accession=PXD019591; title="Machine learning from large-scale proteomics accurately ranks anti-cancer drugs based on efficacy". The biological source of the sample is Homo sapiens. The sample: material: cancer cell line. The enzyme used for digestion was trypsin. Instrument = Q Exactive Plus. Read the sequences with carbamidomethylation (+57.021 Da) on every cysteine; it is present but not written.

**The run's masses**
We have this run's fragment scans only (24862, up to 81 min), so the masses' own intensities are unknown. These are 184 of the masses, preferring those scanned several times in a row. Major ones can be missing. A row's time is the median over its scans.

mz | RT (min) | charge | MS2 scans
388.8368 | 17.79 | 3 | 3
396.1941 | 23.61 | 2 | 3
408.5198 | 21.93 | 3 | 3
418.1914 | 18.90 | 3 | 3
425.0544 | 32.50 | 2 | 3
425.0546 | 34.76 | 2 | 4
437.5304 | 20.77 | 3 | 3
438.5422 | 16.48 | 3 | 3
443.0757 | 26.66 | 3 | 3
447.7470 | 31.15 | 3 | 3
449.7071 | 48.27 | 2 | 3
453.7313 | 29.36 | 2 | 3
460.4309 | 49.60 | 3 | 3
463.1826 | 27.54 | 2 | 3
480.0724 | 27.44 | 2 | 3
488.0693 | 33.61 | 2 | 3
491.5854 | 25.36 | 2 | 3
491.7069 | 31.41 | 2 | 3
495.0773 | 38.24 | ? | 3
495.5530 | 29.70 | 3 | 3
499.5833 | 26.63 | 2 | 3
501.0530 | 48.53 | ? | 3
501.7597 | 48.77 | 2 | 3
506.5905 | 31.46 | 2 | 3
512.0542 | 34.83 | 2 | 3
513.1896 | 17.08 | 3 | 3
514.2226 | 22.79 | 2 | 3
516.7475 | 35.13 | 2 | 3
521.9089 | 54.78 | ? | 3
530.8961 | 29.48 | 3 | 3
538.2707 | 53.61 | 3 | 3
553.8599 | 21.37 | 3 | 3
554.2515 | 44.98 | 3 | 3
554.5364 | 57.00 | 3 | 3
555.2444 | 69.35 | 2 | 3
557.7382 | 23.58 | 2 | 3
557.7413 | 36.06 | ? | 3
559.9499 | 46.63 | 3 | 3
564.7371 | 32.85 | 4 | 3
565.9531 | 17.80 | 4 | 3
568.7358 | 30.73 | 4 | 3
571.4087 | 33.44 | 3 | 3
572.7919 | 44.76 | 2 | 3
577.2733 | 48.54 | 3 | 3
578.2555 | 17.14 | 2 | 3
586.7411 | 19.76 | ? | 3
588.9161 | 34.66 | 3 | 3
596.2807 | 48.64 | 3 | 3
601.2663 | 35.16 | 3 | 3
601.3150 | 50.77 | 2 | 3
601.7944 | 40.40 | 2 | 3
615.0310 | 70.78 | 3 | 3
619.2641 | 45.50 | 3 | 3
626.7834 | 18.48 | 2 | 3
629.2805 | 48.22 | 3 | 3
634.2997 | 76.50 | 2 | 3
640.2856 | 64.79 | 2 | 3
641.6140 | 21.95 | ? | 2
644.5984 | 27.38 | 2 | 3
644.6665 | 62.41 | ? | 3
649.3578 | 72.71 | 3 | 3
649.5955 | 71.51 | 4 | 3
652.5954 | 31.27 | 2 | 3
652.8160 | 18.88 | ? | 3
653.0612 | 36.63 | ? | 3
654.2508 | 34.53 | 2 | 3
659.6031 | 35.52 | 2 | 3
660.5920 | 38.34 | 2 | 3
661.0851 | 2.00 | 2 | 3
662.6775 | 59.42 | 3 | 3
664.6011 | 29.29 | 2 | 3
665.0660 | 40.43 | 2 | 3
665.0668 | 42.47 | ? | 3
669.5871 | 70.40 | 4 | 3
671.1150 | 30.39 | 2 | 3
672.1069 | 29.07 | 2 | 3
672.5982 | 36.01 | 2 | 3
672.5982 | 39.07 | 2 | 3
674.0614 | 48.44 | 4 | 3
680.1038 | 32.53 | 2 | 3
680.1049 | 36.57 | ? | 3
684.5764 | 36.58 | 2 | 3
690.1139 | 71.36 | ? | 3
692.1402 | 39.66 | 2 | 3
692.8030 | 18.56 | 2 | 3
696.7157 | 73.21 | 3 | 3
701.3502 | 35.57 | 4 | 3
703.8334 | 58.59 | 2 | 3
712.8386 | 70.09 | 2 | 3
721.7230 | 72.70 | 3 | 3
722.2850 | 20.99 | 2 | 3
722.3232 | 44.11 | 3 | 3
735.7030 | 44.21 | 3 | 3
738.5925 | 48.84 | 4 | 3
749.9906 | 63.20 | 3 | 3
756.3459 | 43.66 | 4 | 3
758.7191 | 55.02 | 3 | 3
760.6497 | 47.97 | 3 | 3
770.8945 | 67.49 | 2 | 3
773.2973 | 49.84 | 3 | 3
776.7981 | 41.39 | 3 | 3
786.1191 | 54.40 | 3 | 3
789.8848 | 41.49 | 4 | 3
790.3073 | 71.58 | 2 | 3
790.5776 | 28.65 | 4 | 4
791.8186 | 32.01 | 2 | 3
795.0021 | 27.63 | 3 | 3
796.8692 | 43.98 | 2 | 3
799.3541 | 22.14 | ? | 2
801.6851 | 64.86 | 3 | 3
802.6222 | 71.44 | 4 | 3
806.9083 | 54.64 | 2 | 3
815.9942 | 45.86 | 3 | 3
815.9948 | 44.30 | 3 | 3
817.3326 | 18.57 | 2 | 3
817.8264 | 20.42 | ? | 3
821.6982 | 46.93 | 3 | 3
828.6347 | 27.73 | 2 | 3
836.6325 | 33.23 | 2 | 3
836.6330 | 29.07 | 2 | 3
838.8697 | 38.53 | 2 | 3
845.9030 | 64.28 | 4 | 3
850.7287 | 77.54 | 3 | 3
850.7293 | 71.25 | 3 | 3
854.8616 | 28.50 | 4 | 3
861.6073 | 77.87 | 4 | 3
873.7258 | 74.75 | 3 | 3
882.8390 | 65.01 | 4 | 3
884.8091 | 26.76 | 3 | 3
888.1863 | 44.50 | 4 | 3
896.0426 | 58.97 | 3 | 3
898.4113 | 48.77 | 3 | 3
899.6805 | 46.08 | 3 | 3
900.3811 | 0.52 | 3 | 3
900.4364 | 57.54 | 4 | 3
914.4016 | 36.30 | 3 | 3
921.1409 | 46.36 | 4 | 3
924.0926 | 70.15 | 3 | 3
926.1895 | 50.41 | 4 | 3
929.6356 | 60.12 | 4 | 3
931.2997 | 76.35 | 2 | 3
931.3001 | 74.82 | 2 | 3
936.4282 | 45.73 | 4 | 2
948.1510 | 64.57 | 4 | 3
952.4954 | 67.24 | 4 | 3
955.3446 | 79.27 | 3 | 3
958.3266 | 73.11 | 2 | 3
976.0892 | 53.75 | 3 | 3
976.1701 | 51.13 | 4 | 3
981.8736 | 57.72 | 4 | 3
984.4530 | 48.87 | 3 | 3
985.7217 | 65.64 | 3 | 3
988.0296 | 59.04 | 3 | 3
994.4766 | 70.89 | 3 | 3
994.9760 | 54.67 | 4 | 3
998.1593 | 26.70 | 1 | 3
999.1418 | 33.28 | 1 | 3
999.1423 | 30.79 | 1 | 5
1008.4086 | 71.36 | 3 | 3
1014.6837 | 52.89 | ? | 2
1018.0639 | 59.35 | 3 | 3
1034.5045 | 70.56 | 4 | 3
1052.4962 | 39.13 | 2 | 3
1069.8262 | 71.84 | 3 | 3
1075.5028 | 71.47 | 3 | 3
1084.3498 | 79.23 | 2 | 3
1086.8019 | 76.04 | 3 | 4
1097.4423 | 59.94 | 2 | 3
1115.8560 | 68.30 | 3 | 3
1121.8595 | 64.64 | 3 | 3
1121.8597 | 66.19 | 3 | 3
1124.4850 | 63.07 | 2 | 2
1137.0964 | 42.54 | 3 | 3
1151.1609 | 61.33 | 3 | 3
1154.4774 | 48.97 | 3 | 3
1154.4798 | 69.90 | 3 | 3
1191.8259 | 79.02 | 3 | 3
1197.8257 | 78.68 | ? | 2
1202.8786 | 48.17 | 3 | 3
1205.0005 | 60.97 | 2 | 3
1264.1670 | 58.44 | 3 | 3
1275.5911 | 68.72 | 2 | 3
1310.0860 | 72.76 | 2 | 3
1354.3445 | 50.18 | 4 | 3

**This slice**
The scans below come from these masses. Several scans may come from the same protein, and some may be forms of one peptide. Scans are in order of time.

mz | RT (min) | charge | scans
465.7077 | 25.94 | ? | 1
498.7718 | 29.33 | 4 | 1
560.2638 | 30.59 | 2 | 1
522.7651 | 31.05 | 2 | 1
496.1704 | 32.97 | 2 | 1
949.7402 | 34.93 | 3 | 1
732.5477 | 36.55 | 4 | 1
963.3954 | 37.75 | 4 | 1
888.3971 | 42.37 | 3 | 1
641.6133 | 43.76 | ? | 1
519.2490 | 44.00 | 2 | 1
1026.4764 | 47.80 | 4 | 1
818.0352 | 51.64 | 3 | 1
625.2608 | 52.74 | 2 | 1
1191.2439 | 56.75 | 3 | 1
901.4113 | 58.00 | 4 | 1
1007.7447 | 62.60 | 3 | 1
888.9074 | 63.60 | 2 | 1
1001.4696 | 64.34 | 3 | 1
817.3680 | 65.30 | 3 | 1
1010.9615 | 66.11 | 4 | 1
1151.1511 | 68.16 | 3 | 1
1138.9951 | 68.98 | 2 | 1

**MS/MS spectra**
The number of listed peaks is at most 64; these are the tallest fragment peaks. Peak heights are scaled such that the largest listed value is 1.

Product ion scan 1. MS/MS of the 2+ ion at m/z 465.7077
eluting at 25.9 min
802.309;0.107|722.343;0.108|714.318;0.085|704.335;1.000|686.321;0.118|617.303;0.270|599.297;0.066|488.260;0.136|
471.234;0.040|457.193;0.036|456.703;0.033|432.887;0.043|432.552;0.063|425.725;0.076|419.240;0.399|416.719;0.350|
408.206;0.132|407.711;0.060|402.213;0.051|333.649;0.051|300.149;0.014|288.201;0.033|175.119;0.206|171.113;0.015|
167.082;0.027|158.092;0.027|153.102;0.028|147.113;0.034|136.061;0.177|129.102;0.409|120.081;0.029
ID: KSES(+79.97)PFR
Chance of being right: 90%
Peak labels:
  120.08 immonium F
  158.09 y1-NH3
  175.12 y1
  402.21 y3-NH3
  416.72 p-H3PO4²⁺
  419.24 y3
  456.70 p-H2O²⁺
  457.19 p-NH3²⁺
  488.26 y4-H3PO4
  617.30 y5-H3PO4
  704.34 y6-H3PO4
  802.31 y6

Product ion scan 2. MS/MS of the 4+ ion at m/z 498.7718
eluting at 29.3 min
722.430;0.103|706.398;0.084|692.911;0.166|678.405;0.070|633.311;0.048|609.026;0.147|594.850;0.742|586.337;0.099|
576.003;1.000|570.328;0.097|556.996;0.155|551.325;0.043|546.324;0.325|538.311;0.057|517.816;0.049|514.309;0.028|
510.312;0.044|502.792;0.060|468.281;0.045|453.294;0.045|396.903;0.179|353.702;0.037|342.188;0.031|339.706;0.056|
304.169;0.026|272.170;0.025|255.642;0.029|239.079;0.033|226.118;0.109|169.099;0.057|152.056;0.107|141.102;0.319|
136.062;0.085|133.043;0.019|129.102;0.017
ID: S(+79.97)VGQRPVPGVGRPKPQPR
Chance of being right: 99%
Peak labels:
  169.10 b2-H3PO4
  226.12 b3-H3PO4
  239.08 a2
  255.64 b5-H3PO4²⁺
  272.17 y2
  304.17 b6-H3PO4²⁺
  342.19 internal GQR
  353.70 b7-H3PO4²⁺
  396.90 y11³⁺
  468.28 y8²⁺
  514.31 y14³⁺
  517.82 y9²⁺
  546.32 y10²⁺
  557.00 y15³⁺
  576.00 y16³⁺
  586.34 y11-NH3²⁺
  594.85 y11²⁺
  609.03 y17³⁺
  692.91 y13²⁺
  706.40 b7-H3PO4
  722.43 y6

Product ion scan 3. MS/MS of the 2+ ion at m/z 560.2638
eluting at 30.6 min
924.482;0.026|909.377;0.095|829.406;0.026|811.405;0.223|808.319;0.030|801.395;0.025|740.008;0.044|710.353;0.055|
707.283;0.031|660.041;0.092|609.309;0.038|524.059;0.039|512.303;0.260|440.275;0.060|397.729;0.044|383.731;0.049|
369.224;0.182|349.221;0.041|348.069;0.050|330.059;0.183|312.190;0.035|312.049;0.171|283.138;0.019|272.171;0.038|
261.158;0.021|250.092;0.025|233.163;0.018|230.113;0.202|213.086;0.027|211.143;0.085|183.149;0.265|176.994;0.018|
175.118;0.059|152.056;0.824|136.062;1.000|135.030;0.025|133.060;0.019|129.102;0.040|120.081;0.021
ID: PITTGNS(+79.97)PPR
Chance of being right: 99%
Peak labels:
  175.12 y1
  183.15 a2
  211.14 b2
  272.17 y2
  312.19 b3
  369.22 y3
  609.31 y6-H3PO4
  707.28 y6
  710.35 y7-H3PO4
  811.41 y8-H3PO4
  909.38 y8
  924.48 y9-H3PO4

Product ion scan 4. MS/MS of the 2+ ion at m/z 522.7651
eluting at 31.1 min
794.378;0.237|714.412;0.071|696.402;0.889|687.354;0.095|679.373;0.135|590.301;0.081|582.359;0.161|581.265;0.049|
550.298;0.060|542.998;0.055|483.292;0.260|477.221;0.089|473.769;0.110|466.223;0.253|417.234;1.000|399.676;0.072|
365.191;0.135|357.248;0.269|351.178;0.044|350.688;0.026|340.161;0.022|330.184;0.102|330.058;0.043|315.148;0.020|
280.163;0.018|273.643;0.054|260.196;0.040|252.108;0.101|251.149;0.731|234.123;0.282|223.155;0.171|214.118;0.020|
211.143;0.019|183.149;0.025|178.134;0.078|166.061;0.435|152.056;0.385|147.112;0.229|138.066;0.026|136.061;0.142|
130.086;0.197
ID: IHNVGS(+79.97)PLK
Chance of being right: 99%
Peak labels:
  130.09 y1-NH3
  147.11 y1
  183.15 internal PL-CO
  211.14 internal PL
  214.12 internal NV
  223.16 a2
  251.15 b2
  252.11 internal HN
  260.20 y2
  351.18 internal HNV
  357.25 y3
  365.19 b3
  417.23 y8-H3PO4²⁺
  466.22 y8²⁺
  483.29 y5-H3PO4
  581.27 y5
  582.36 y6-H3PO4
  590.30 b6-H3PO4
  687.35 b7-H3PO4
  696.40 y7-H3PO4
  794.38 y7

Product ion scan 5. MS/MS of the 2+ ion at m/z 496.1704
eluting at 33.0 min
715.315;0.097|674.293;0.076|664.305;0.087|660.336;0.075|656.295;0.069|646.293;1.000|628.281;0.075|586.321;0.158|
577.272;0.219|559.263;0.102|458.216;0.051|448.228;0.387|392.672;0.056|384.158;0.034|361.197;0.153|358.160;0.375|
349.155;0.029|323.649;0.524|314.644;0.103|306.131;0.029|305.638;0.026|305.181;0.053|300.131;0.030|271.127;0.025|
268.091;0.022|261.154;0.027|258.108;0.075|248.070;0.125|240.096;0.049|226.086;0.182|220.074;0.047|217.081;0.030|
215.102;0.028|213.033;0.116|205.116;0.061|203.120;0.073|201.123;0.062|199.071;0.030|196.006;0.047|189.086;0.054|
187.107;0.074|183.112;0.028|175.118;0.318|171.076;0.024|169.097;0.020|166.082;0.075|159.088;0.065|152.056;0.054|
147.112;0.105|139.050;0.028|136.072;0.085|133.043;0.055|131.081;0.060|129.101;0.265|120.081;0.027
ID: SCS(+79.97)ESWR
Chance of being right: 99%
Peak labels:
  133.04 immonium C(cam)
  175.12 y1
  189.09 internal ES-CO
  199.07 internal ES-H2O
  217.08 internal ES
  220.07 a2
  248.07 b2
  323.65 y5-H3PO4²⁺
  361.20 y2
  448.23 y3
  559.26 y4-H2O
  577.27 y4
  646.29 y5-H3PO4

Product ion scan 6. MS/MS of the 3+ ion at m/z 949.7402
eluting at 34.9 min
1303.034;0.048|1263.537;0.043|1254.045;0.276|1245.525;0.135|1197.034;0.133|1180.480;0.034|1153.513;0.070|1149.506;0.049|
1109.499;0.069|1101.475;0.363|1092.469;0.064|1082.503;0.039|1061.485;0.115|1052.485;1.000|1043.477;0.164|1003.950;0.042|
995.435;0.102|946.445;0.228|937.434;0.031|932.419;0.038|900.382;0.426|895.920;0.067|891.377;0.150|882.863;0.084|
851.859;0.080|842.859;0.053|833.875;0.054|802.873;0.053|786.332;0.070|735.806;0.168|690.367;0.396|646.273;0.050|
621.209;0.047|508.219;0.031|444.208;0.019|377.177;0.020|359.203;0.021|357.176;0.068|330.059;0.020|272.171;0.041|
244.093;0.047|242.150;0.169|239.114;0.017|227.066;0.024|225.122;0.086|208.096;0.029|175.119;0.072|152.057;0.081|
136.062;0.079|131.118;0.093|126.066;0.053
ID: LQDSSDPDTGSEEEGSSRLS(+79.97)PPHSPR
Chance of being right: 65%
Other contenders: LQDSSDPDTGSEEEGSS(+79.97)RLSPPHSPR - 10%; LQDSSDPDTGS(+79.97)EEEGSSRLSPPHSPR - 5%; LQDSSDPDTGSEEEGS(+79.97)SRLSPPHSPR - 5%
Too few site-determining ions to place the modification firmly.
Peak labels (best match):
  175.12 y1
  225.12 b2-NH3
  242.15 b2
  244.09 internal QD
  272.17 y2
  357.18 b3
  359.20 y3
  444.21 b4
  646.27 b6
  690.37 y6
  895.92 y17-H3PO4²⁺
  946.45 y18-H3PO4²⁺
  995.44 y18²⁺
  1052.49 y20-H3PO4²⁺
  1092.47 y20-H2O²⁺
  1101.48 y20²⁺
  1153.51 y22-H3PO4²⁺
  1197.03 y23-H3PO4²⁺

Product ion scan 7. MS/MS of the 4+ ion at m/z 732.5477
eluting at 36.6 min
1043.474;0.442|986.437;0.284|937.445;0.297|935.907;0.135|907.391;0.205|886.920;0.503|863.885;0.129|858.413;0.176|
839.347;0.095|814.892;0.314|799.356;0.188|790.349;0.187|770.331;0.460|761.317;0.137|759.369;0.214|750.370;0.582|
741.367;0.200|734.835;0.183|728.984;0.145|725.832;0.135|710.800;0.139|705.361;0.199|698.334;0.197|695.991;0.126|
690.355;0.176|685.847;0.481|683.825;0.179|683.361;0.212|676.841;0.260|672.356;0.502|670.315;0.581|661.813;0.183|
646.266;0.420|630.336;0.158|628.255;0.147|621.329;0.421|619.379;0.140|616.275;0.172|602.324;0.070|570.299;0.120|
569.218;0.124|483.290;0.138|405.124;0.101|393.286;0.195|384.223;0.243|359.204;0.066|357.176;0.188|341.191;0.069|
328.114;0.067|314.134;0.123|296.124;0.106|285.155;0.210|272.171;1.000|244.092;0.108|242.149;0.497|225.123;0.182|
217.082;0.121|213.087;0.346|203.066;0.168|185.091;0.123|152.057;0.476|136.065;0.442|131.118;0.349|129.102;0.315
ID: LQDSSDPDTGSEEEGSSRLS(+79.97)PPHS(+79.97)PR
Chance of being right: 90%
Peak labels:
  225.12 b2-NH3
  242.15 b2
  272.17 y2
  296.12 internal PDT-H2O
  314.13 internal PDT
  328.11 internal DPD
  341.19 y3-H3PO4
  357.18 b3
  405.12 internal DSSD
  628.26 b6-H2O
  646.27 b6
  670.32 y12-H3PO4²⁺
  672.36 y6-H3PO4
  734.84 y13-H3PO4²⁺
  770.33 y6
  799.36 y14-H3PO4²⁺
  839.35 y7-H3PO4
  863.89 y15-H3PO4²⁺
  907.39 y16-H3PO4²⁺
  935.91 y17-H3PO4²⁺
  986.44 y18-H3PO4²⁺

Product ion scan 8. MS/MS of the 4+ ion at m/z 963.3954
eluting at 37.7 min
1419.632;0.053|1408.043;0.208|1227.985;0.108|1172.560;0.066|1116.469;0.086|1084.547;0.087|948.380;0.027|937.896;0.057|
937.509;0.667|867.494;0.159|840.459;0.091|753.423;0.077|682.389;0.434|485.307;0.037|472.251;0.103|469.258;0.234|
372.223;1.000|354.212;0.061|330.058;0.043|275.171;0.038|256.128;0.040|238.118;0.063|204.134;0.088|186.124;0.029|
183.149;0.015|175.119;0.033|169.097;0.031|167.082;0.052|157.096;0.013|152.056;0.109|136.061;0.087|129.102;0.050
ID: GDNPNSHPEPAPSCEREPS(+79.97)GDENCAEPSAPLPAER
Chance of being right: 60%
Other contenders: GDNPNSHPEPAPS(+79.97)CEREPSGDENCAEPSAPLPAER - 25%
Too few site-determining ions to place the modification firmly.
Peak labels (best match):
  169.10 internal PA
  175.12 y1
  238.12 internal APS-H2O
  256.13 internal APS
  469.26 y9²⁺
  472.25 y4
  682.39 y6
  753.42 y7
  840.46 y8
  937.51 y9
  937.90 b17²⁺
  948.38 b9
  1116.47 b11

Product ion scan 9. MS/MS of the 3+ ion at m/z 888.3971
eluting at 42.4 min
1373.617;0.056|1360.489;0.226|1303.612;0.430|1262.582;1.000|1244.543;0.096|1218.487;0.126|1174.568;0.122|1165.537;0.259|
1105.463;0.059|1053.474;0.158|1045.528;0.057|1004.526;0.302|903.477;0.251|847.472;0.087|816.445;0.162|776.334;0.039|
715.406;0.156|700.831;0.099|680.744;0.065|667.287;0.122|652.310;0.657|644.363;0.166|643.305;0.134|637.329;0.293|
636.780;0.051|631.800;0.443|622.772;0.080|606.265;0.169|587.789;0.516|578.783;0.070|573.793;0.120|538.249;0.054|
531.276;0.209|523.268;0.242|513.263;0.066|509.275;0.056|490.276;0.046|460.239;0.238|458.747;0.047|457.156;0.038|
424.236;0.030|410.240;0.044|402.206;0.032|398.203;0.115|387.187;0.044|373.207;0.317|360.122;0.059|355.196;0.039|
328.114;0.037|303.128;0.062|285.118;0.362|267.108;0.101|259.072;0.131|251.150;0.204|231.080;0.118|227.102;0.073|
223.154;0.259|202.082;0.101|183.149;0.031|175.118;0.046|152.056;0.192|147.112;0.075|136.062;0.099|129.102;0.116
ID: HIKEEPLS(+79.97)EEEPCTSTAIASPEK isolated at M+1
Chance of being right: 90%
Peak labels:
  129.10 y1-H2O
  147.11 y1
  223.15 a2
  227.10 internal EP
  251.15 b2
  355.20 y3-H2O
  373.21 y3
  387.19 internal KEE
  424.24 b7²⁺
  458.75 b8-H3PO4²⁺
  460.24 y4
  490.28 b4-H2O
  513.26 y5-H2O
  523.27 b9-H3PO4²⁺
  531.28 y5
  587.79 b10-H3PO4²⁺
  636.78 b10²⁺
  637.33 b5
  644.36 y6
  652.31 b11-H3PO4²⁺
  700.83 b12-H3PO4²⁺
  816.45 y8
  847.47 b7
  903.48 y9
  1004.53 y10
  1045.53 b9-H3PO4
  1174.57 b10-H3PO4
  1303.61 b11-H3PO4
  1373.62 y13-NH3

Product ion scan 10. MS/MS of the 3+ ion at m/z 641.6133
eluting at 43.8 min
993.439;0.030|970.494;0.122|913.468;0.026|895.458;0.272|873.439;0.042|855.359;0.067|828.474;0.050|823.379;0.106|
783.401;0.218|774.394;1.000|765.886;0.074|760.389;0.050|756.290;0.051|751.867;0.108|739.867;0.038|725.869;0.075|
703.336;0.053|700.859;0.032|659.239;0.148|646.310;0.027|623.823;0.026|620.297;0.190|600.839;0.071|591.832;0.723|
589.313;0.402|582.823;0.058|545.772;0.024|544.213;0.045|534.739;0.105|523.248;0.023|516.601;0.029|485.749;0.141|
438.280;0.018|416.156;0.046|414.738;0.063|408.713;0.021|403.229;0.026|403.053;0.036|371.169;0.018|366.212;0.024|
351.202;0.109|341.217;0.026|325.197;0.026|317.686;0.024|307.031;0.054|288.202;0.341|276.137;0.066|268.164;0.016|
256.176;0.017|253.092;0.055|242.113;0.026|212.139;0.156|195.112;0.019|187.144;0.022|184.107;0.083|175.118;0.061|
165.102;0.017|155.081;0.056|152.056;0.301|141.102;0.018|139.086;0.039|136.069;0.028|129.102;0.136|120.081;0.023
ID: DHYQDPVPGIT(+79.97)PSSSSR
Chance of being right: 99%
Peak labels:
  175.12 y1
  253.09 b2
  408.71 y8-H3PO4²⁺
  416.16 b3
  485.75 y10-H3PO4²⁺
  523.25 y5
  534.74 y10²⁺
  544.21 b4
  620.30 y6
  659.24 b5
  703.34 y7-H3PO4
  756.29 b6
  855.36 b7
  873.44 y9-H3PO4
  970.49 y10-H3PO4

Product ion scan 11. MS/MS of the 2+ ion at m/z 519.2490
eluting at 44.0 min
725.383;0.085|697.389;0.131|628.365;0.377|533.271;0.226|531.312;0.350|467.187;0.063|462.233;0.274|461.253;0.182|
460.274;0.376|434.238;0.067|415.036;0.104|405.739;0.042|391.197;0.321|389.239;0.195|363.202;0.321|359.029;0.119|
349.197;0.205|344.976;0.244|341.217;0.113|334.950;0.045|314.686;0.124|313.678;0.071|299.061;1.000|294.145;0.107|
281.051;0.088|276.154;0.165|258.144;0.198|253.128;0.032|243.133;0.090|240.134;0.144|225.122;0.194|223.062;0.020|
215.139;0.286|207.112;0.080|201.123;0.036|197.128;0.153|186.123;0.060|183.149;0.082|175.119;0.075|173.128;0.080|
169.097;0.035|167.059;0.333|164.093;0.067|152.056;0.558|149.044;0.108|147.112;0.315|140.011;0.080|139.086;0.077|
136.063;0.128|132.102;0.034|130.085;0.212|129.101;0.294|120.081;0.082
ID: ELS(+79.97)PAALEK
Chance of being right: 99%
Peak labels:
  129.10 y1-H2O
  130.09 y1-NH3
  147.11 y1
  215.14 a2
  225.12 b2-H2O
  240.13 internal PAA
  243.13 b2
  258.14 y2-H2O
  276.15 y2
  314.69 y6²⁺
  349.20 y7-H3PO4²⁺
  389.24 y3
  405.74 y8-H3PO4²⁺
  460.27 y4
  531.31 y5
  628.37 y6
  697.39 y7-H3PO4

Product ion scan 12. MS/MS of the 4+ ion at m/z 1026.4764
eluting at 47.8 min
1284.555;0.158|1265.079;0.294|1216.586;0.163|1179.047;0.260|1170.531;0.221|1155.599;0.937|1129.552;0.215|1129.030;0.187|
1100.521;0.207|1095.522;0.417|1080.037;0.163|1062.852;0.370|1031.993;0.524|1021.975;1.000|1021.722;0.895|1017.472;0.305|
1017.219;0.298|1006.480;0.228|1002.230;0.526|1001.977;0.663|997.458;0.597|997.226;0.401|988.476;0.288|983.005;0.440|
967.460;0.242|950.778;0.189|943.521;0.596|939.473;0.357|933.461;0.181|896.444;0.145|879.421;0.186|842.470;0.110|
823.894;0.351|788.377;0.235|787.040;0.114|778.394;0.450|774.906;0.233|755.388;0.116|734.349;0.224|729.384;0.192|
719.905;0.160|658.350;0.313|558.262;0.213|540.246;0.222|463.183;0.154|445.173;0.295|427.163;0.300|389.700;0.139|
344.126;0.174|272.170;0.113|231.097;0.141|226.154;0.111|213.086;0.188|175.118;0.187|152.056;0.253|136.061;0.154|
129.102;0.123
ID: ETMTIENPKLEDTAGDTGHSSLEAPRS(+79.97)PDTLAPVASER
Chance of being right: 90%
Peak labels:
  175.12 y1
  213.09 b2-H2O
  226.15 internal PK
  231.10 b2
  344.13 b3-H2O
  445.17 b4-H2O
  463.18 b4
  558.26 b5-H2O
  658.35 y6
  729.38 y7
  774.91 y15-H3PO4²⁺
  788.38 y14²⁺
  823.89 y15²⁺
  842.47 y8
  943.52 y9
  983.01 y19-H3PO4²⁺
  988.48 y18²⁺
  1001.98 p-H3PO4⁴⁺
  1002.23 p-H3PO4⁴⁺ isotope
  1021.98 p-H2O⁴⁺
  1031.99 y19²⁺
  1080.04 y21-H3PO4²⁺
  1095.52 y31³⁺
  1100.52 y20²⁺
  1129.03 y21²⁺
  1155.60 y11
  1216.59 y24-H3PO4²⁺

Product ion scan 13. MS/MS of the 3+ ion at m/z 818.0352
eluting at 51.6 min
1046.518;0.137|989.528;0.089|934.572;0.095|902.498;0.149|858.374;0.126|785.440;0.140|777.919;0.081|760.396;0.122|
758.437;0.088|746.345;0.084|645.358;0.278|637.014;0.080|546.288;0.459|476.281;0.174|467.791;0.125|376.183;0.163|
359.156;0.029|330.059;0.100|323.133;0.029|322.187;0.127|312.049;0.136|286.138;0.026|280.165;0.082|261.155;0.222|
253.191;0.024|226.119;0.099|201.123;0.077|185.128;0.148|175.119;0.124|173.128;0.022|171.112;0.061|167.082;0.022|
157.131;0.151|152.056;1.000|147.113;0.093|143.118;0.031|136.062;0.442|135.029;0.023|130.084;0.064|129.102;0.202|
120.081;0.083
ID: LAISGHLDSDDDS(+79.97)GSGSLVGIDNK
Chance of being right: 35%
Other contenders: LAISGHLDS(+79.97)DDDSGSGSLVGIDNK - 25%; LAIS(+79.97)GHLDSDDDSGSGSLVGIDNK - 25%
Too few site-determining ions to place the modification firmly.
Peak labels (best match):
  129.10 y1-H2O
  130.08 y1-NH3
  147.11 y1
  157.13 a2
  185.13 b2
  261.16 y2
  286.14 internal GID
  359.16 y3-NH3
  376.18 y3
  546.29 y5
  645.36 y6
  758.44 y7
  902.50 y9
  989.53 y10

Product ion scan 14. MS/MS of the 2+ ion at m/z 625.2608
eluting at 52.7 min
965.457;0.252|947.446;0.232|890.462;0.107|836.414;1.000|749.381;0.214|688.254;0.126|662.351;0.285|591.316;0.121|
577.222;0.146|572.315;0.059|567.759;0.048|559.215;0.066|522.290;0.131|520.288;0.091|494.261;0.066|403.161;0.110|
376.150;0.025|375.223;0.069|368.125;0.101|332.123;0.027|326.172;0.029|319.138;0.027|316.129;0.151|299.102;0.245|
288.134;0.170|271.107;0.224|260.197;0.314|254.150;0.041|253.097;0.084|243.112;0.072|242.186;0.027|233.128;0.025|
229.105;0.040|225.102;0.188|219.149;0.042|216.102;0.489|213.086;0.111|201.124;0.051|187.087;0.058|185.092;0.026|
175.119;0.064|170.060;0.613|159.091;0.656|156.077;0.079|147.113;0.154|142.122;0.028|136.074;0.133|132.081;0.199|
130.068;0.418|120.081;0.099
ID: WESSAS(+79.97)FDLK
Chance of being right: 95%
Peak labels:
  120.08 immonium F
  147.11 y1
  159.09 immonium W
  242.19 y2-H2O
  260.20 y2
  288.13 a2
  316.13 b2
  375.22 y3
  403.16 b3
  522.29 y4
  591.32 y5-H3PO4
  662.35 y6-H3PO4
  749.38 y7-H3PO4
  836.41 y8-H3PO4
  965.46 y9-H3PO4

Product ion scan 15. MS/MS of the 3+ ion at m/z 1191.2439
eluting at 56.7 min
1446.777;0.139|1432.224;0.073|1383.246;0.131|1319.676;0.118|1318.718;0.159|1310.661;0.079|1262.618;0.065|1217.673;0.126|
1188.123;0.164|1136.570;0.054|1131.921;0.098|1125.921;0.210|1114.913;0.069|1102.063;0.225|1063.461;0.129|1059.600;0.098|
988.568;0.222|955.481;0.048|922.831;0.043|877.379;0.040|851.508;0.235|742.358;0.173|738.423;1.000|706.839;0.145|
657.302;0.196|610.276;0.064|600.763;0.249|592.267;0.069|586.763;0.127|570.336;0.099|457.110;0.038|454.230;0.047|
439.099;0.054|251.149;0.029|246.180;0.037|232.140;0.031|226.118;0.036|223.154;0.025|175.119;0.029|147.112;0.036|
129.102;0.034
ID: SS(+79.97)PQLDPLRKS(+79.97)PTMEQAVQTASAHLPAPAAVGR
Chance of being right: 60%
Other contenders: S(+79.97)SPQLDPLRKS(+79.97)PTMEQAVQTASAHLPAPAAVGR - 30%
Too few site-determining ions to place the modification firmly.
Peak labels (best match):
  175.12 y1
  223.15 internal HL-CO
  226.12 internal PQ
  232.14 y2
  251.15 internal HL
  454.23 internal PQLD
  570.34 y6
  610.28 b6-H3PO4
  738.42 y8
  851.51 y9
  988.57 y10
  1059.60 y11
  1063.46 b18²⁺
  1102.06 y22²⁺
  1136.57 y23-H3PO4²⁺
  1217.67 y13
  1318.72 y14
  1446.78 y15

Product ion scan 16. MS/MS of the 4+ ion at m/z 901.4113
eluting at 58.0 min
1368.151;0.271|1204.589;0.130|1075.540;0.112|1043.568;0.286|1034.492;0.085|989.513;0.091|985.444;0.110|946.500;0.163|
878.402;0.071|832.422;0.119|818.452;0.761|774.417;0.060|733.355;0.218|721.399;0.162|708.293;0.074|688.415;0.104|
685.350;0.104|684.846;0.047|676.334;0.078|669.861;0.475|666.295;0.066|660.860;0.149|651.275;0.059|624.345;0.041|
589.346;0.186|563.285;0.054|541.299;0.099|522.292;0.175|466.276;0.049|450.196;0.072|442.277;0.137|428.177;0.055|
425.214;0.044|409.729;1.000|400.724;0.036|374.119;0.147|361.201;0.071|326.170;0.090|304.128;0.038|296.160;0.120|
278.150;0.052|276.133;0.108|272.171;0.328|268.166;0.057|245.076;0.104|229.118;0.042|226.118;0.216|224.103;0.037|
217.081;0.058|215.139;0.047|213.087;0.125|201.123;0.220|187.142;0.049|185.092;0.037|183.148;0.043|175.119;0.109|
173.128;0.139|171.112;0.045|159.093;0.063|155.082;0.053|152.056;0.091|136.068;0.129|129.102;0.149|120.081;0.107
ID: SSFQITSVTTDYEGPGS(+79.97)PGASDPPTPQPPTGPPPR
Chance of being right: 25%
Other contenders: SSFQITSVTTDY(+79.97)EGPGSPGASDPPTPQPPTGPPPR - 20%; SSFQITS(+79.97)VTTDYEGPGSPGASDPPTPQPPTGPPPR - 20%; SSFQIT(+79.97)SVTTDYEGPGSPGASDPPTPQPPTGPPPR - 10%
Too few site-determining ions to place the modification firmly.
Peak labels (best match):
  120.08 immonium F
  155.08 internal GP
  173.13 internal VT-CO
  175.12 y1
  185.09 internal DP-CO
  187.14 internal IT-CO
  201.12 internal VT
  213.09 internal DP
  215.14 internal IT
  217.08 internal TD
  226.12 internal PQ
  272.17 y2
  276.13 internal FQ
  278.15 internal PPT-H2O
  296.16 internal PPT
  304.13 b3-H2O
  361.20 y7²⁺
  400.72 y8-H2O²⁺
  409.73 y8²⁺
  428.18 internal PGASD
  450.20 b4
  466.28 y4
  522.29 y10²⁺
  563.29 b5
  624.35 y6
  660.86 y13-H2O²⁺
  669.86 y13²⁺
  721.40 y7
  733.36 b7-H2O
  818.45 y8
  832.42 b8-H2O
  946.50 y9
  1043.57 y10

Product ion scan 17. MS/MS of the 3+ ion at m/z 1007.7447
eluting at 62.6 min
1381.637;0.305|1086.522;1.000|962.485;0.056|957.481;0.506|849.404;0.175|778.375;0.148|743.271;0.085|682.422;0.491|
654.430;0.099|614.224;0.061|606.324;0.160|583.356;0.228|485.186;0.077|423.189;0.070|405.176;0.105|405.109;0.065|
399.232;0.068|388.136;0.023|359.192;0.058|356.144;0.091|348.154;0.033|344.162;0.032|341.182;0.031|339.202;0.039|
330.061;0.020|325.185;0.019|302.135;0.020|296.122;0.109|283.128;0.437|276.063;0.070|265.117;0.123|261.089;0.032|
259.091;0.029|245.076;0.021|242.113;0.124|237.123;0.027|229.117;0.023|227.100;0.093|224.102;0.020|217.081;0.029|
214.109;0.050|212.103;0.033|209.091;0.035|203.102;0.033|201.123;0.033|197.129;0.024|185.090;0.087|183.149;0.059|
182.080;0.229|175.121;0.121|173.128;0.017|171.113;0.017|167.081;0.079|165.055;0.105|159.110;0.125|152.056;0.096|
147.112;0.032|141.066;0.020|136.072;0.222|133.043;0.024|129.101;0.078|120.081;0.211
ID: RLELAVCDEPS(+79.97)EPEEEEEMEVGTTY
Chance of being right: 90%
Peak labels:
  133.04 immonium C(cam)
  171.11 internal AV
  182.08 y1
  185.09 internal TT-H2O
  201.12 internal EV-CO
  203.10 internal TT
  209.09 internal EP-H2O
  217.08 internal DE-CO
  227.10 internal EP
  229.12 internal EV
  245.08 internal DE
  259.09 internal EE
  261.09 internal EM
  265.12 y2-H2O
  276.06 internal CD
  283.13 y2
  356.14 internal EPE
  359.19 internal VGTT
  388.14 internal EEE
  399.23 b3
  405.11 internal CDE
  423.19 y4-H2O
  485.19 internal EPEE
  583.36 b5
  654.43 a6
  682.42 b6
  743.27 internal PEEEEE
  957.48 b8
  1086.52 b9
  1381.64 b12-H3PO4

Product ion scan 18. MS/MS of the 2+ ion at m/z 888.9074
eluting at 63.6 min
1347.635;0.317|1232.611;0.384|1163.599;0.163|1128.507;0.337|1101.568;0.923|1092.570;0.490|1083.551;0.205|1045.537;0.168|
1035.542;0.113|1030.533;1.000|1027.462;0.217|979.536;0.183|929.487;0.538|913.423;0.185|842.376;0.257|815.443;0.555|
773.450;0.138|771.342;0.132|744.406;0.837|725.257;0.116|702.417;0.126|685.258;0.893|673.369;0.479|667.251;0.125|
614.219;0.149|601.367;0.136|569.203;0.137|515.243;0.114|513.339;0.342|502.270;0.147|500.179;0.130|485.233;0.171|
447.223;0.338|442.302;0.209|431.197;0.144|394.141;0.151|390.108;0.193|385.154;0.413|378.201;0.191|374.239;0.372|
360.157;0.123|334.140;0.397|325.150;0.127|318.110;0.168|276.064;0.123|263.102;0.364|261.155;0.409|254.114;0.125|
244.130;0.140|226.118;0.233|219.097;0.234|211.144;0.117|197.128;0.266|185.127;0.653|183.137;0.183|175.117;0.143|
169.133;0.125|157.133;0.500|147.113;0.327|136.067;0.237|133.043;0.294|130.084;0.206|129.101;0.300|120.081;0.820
ID: LAFDMATNAACAS(+79.97)LLK
Chance of being right: 99%
Peak labels:
  120.08 immonium F
  129.10 y1-H2O
  133.04 immonium C(cam)
  147.11 y1
  157.13 a2
  185.13 b2
  263.10 internal FD
  318.11 internal DMA
  334.14 internal AFD
  394.14 internal FDM
  442.30 y4-H3PO4
  447.22 b4
  513.34 y5-H3PO4
  673.37 y6-H3PO4
  744.41 y7-H3PO4
  771.34 y6
  815.44 y8-H3PO4
  842.38 y7
  913.42 y8
  929.49 y9-H3PO4
  1027.46 y9
  1030.53 y10-H3PO4
  1101.57 y11-H3PO4
  1128.51 y10
  1232.61 y12-H3PO4
  1347.64 y13-H3PO4

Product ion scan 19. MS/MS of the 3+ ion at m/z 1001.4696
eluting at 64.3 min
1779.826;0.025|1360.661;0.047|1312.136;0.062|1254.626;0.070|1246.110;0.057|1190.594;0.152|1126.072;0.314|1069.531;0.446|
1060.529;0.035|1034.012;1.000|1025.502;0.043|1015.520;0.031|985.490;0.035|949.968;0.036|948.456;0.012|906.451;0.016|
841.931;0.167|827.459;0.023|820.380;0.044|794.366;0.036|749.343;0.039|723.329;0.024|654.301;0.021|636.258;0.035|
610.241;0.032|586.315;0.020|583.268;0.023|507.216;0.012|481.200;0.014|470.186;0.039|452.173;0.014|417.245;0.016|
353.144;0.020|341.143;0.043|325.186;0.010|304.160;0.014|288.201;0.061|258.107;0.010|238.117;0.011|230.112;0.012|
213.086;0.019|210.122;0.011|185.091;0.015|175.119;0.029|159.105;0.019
ID: TT(+79.97)PDQELAPASEPVWERPWSVEEIR
Chance of being right: 80%
Other contenders: T(+79.97)TPDQELAPASEPVWERPWSVEEIR - 15%
Too few site-determining ions to place the modification firmly.
Peak labels (best match):
  175.12 y1
  185.09 b2-H3PO4
  213.09 internal PD
  230.11 internal QE-CO
  258.11 internal QE
  288.20 y2
  341.14 internal PDQ
  417.25 y3
  470.19 internal PDQE
  583.27 internal PDQEL
  586.32 y9²⁺
  841.93 y13²⁺
  906.45 y14²⁺
  949.97 y15²⁺
  985.49 y16²⁺
  1015.52 y8
  1025.50 y17-NH3²⁺
  1034.01 y17²⁺
  1060.53 y18-H2O²⁺
  1069.53 y18²⁺
  1126.07 y19²⁺
  1190.59 y20²⁺
  1246.11 y21-NH3²⁺
  1254.63 y21²⁺
  1312.14 y22²⁺
  1360.66 y23²⁺

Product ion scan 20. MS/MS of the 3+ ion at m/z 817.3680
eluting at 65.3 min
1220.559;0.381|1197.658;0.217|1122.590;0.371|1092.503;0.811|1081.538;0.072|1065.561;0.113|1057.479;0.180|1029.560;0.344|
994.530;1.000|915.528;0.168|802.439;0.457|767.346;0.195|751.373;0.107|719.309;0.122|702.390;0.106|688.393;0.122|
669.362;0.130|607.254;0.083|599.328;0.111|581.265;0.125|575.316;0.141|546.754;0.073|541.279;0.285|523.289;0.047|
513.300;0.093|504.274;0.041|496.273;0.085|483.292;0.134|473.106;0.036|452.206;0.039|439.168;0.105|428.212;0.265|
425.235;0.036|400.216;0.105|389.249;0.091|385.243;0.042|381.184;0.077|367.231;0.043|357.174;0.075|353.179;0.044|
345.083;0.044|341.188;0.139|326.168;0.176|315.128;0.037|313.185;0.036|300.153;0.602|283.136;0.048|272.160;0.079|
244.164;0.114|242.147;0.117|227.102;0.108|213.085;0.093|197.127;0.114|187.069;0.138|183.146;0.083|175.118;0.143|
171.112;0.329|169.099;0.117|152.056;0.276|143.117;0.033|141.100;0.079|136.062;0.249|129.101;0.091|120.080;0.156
ID: TRT(+79.97)PAS(+79.97)INAT(+79.97)PANINLADLTR
Chance of being right: 75%
Other contenders: T(+79.97)RTPAS(+79.97)INAT(+79.97)PANINLADLTR - 20%
Too few site-determining ions to place the modification firmly.
Peak labels (best match):
  175.12 y1
  300.15 internal LAD
  341.19 b3-H3PO4
  389.25 y3
  439.17 b3
  452.21 b8-H3PO4²⁺
  504.27 y4
  575.32 y5
  599.33 y11²⁺
  607.25 b5
  688.39 y6
  719.31 b13-H3PO4²⁺
  802.44 y7
  915.53 y8
  1029.56 y9
  1197.66 y11

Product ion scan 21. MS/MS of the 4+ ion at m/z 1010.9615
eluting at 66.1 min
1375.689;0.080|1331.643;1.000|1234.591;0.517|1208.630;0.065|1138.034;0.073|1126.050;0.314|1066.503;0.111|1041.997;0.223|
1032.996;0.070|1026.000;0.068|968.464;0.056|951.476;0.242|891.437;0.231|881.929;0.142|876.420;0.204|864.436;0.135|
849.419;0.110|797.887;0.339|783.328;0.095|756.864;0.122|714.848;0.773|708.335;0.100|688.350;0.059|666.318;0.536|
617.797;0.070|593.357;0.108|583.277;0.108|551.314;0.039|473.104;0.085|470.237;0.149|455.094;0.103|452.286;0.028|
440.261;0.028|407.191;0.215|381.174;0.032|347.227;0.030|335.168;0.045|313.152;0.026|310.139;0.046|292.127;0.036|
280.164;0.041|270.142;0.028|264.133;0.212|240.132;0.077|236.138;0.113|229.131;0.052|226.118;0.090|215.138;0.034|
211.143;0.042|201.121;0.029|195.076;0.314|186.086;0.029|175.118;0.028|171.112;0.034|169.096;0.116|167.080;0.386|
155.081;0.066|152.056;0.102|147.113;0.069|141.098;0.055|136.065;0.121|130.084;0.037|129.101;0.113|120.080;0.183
ID: SLS(+79.97)PILPGRHS(+79.97)PAPPPDPGFPAPS(+79.97)PPPADSPSEGFSLK
Chance of being right: 80%
Peak labels:
  120.08 immonium F
  129.10 y1-H2O
  130.08 y1-NH3
  147.11 y1
  155.08 internal PG
  169.10 internal PA
  201.12 b2
  211.14 internal PI
  270.14 b3-H3PO4
  292.13 internal GFS
  310.14 internal PPD
  347.23 y3
  381.17 internal PPAD
  407.19 internal PPPD
  470.24 internal PGFPA
  551.31 y5
  593.36 b6-H3PO4
  617.80 y12²⁺
  666.32 y13²⁺
  688.35 b13-H3PO4²⁺
  714.85 y14²⁺
  797.89 y16-H3PO4²⁺
  864.44 y8
  881.93 y18-H3PO4²⁺
  891.44 b17-H3PO4²⁺
  951.48 y9
  968.46 b19-H3PO4²⁺
  1042.00 b20-H3PO4²⁺
  1066.50 y10
  1126.05 b22-H3PO4²⁺
  1234.59 y12
  1331.64 y13
  1375.69 b13-H3PO4

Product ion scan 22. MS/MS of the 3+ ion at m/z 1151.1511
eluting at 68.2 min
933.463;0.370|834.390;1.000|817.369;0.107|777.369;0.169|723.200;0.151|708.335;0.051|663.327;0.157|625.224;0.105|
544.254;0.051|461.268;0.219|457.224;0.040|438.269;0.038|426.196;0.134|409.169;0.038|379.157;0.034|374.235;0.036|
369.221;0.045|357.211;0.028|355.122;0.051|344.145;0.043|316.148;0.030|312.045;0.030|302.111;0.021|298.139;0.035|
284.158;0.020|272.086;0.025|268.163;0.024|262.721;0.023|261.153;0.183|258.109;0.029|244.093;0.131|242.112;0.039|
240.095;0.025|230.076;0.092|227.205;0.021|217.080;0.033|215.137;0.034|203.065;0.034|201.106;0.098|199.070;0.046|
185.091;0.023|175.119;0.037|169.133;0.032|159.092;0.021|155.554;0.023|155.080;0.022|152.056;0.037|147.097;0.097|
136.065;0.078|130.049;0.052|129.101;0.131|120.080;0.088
ID: LDLDSSTASFDPPSDMDS(+79.97)EAEDLVGNSDSLNK
Chance of being right: 25%
Other contenders: LDLDSSTAS(+79.97)FDPPSDMDSEAEDLVGNSDSLNK - 20%; LDLDSS(+79.97)TASFDPPSDMDSEAEDLVGNSDSLNK - 15%; LDLDSSTASFDPPS(+79.97)DMDSEAEDLVGNSDSLNK - 15%
Too few site-determining ions to place the modification firmly.
Peak labels (best match):
  120.08 immonium F
  129.10 y1-H2O
  185.09 internal PS
  203.07 internal DS
  261.15 y2
  298.14 internal LDS-H2O
  316.15 internal LDS
  344.15 internal DLD
  357.21 y3-NH3
  374.24 y3
  457.22 b4
  461.27 y4
  544.25 b5
  663.33 y6
  777.37 y7
  817.37 y8-NH3
  834.39 y8
  933.46 y9

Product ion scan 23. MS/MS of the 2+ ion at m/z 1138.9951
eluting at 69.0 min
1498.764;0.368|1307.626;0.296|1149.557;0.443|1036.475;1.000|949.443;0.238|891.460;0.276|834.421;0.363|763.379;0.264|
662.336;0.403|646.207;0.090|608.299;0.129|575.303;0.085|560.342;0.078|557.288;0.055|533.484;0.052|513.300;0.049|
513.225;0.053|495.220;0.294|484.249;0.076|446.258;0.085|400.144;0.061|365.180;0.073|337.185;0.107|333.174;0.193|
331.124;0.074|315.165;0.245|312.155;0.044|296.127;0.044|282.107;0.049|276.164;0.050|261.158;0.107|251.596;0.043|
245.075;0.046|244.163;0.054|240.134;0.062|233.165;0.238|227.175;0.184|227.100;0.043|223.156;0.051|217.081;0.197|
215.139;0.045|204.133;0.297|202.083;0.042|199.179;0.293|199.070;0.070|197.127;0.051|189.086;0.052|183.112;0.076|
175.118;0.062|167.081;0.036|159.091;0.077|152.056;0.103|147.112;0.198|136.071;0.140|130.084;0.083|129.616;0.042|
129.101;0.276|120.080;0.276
ID: IISENS(+79.97)MDSAISDATSELEGK
Chance of being right: 80%
Other contenders: IIS(+79.97)ENSMDSAISDATSELEGK - 15%
Too few site-determining ions to place the modification firmly.
Peak labels (best match):
  129.10 y1-H2O
  130.08 y1-NH3
  147.11 y1
  189.09 internal TS
  199.07 internal SE-H2O
  199.18 a2
  204.13 y2
  217.08 internal SE
  227.18 b2
  315.17 y3-H2O
  331.12 internal SEN
  333.17 y3
  446.26 y4
  557.29 b5
  575.30 y5
  662.34 y6
  763.38 y7
  834.42 y8
  949.44 y9
  1036.48 y10
  1149.56 y11
  1307.63 y13

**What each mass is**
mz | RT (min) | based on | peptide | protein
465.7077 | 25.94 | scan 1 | KSES(+79.97)PFR | SETD2
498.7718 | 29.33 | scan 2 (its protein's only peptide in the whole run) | S(+79.97)VGQRPVPGVGRPKPQPR | MYO1F (rests on one peptide)
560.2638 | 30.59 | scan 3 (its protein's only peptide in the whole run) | PITTGNS(+79.97)PPR | RPA1 (rests on one peptide)
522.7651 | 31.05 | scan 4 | IHNVGS(+79.97)PLK | MSH6
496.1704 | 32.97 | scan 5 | SCS(+79.97)ESWR | ARHGEF18
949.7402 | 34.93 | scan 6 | LQDSSDPDTGSEEEGSSRLS(+79.97)PPHSPR (site uncertain) | ARHGEF2
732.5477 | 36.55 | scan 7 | LQDSSDPDTGSEEEGSSRLS(+79.97)PPHS(+79.97)PR | ARHGEF2
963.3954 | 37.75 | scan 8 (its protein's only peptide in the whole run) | GDNPNSHPEPAPSCEREPS(+79.97)GDENCAEPSAPLPAER (site uncertain) | CHD6 (rests on one peptide)
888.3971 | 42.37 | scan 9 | HIKEEPLS(+79.97)EEEPCTSTAIASPEK isolated at M+1 | NOP58
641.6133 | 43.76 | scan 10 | DHYQDPVPGIT(+79.97)PSSSSR | SUPT6H
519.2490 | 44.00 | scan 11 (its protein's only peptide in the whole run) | ELS(+79.97)PAALEK | SURF6 (rests on one peptide)
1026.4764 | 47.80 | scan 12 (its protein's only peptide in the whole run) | ETMTIENPKLEDTAGDTGHSSLEAPRS(+79.97)PDTLAPVASER | CTIF (rests on one peptide)
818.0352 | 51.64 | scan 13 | LAISGHLDSDDDS(+79.97)GSGSLVGIDNK (site uncertain) | TSC22D4
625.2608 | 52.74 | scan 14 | WESSAS(+79.97)FDLK | ARHGEF18
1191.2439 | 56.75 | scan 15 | SS(+79.97)PQLDPLRKS(+79.97)PTMEQAVQTASAHLPAPAAVGR (site uncertain) | LSM14A
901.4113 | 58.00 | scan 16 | SSFQITSVTTDYEGPGS(+79.97)PGASDPPTPQPPTGPPPR (only a guess) | TSC22D4, if the peptide is right
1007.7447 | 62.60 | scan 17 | RLELAVCDEPS(+79.97)EPEEEEEMEVGTTY | MSH6
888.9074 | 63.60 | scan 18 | LAFDMATNAACAS(+79.97)LLK | OSTF1
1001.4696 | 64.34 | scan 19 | TT(+79.97)PDQELAPASEPVWERPWSVEEIR (site uncertain) | WASHC2A
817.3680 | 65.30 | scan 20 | TRT(+79.97)PAS(+79.97)INAT(+79.97)PANINLADLTR (site uncertain) | SUPT6H
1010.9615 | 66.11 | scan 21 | SLS(+79.97)PILPGRHS(+79.97)PAPPPDPGFPAPS(+79.97)PPPADSPSEGFSLK (uncertain) | ARHGEF18, if the peptide is right
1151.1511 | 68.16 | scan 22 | LDLDSSTASFDPPSDMDS(+79.97)EAEDLVGNSDSLNK (only a guess) | GOLGA4, if the peptide is right
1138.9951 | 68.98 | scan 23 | IISENS(+79.97)MDSAISDATSELEGK (site uncertain) | SETD2

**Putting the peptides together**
- Scans 1 and 23: 2 peptides of Histone-lysine N-methyltransferase SETD2 (SETD2, Q9BYW2). These scans cover residues 741-747 and 1883-1903 of its 2564 residues.
- Scans 4 and 17: 2 peptides of DNA mismatch repair protein Msh6 (MSH6, P52701). These scans cover residues 190-214 and 825-833 of its 1360 residues.
- Scans 5 and 14: 2 peptides of Rho guanine nucleotide exchange factor 18 (ARHGEF18, Q6ZSZ5). These scans cover residues 85-91 and 1259-1268 of its 1361 residues. Scan 21 may belong here too.
- Scans 10 and 20: 2 peptides of Transcription elongation factor SPT6 (SUPT6H, Q7KZ85). These scans cover residues 1513-1550 of its 1726 residues.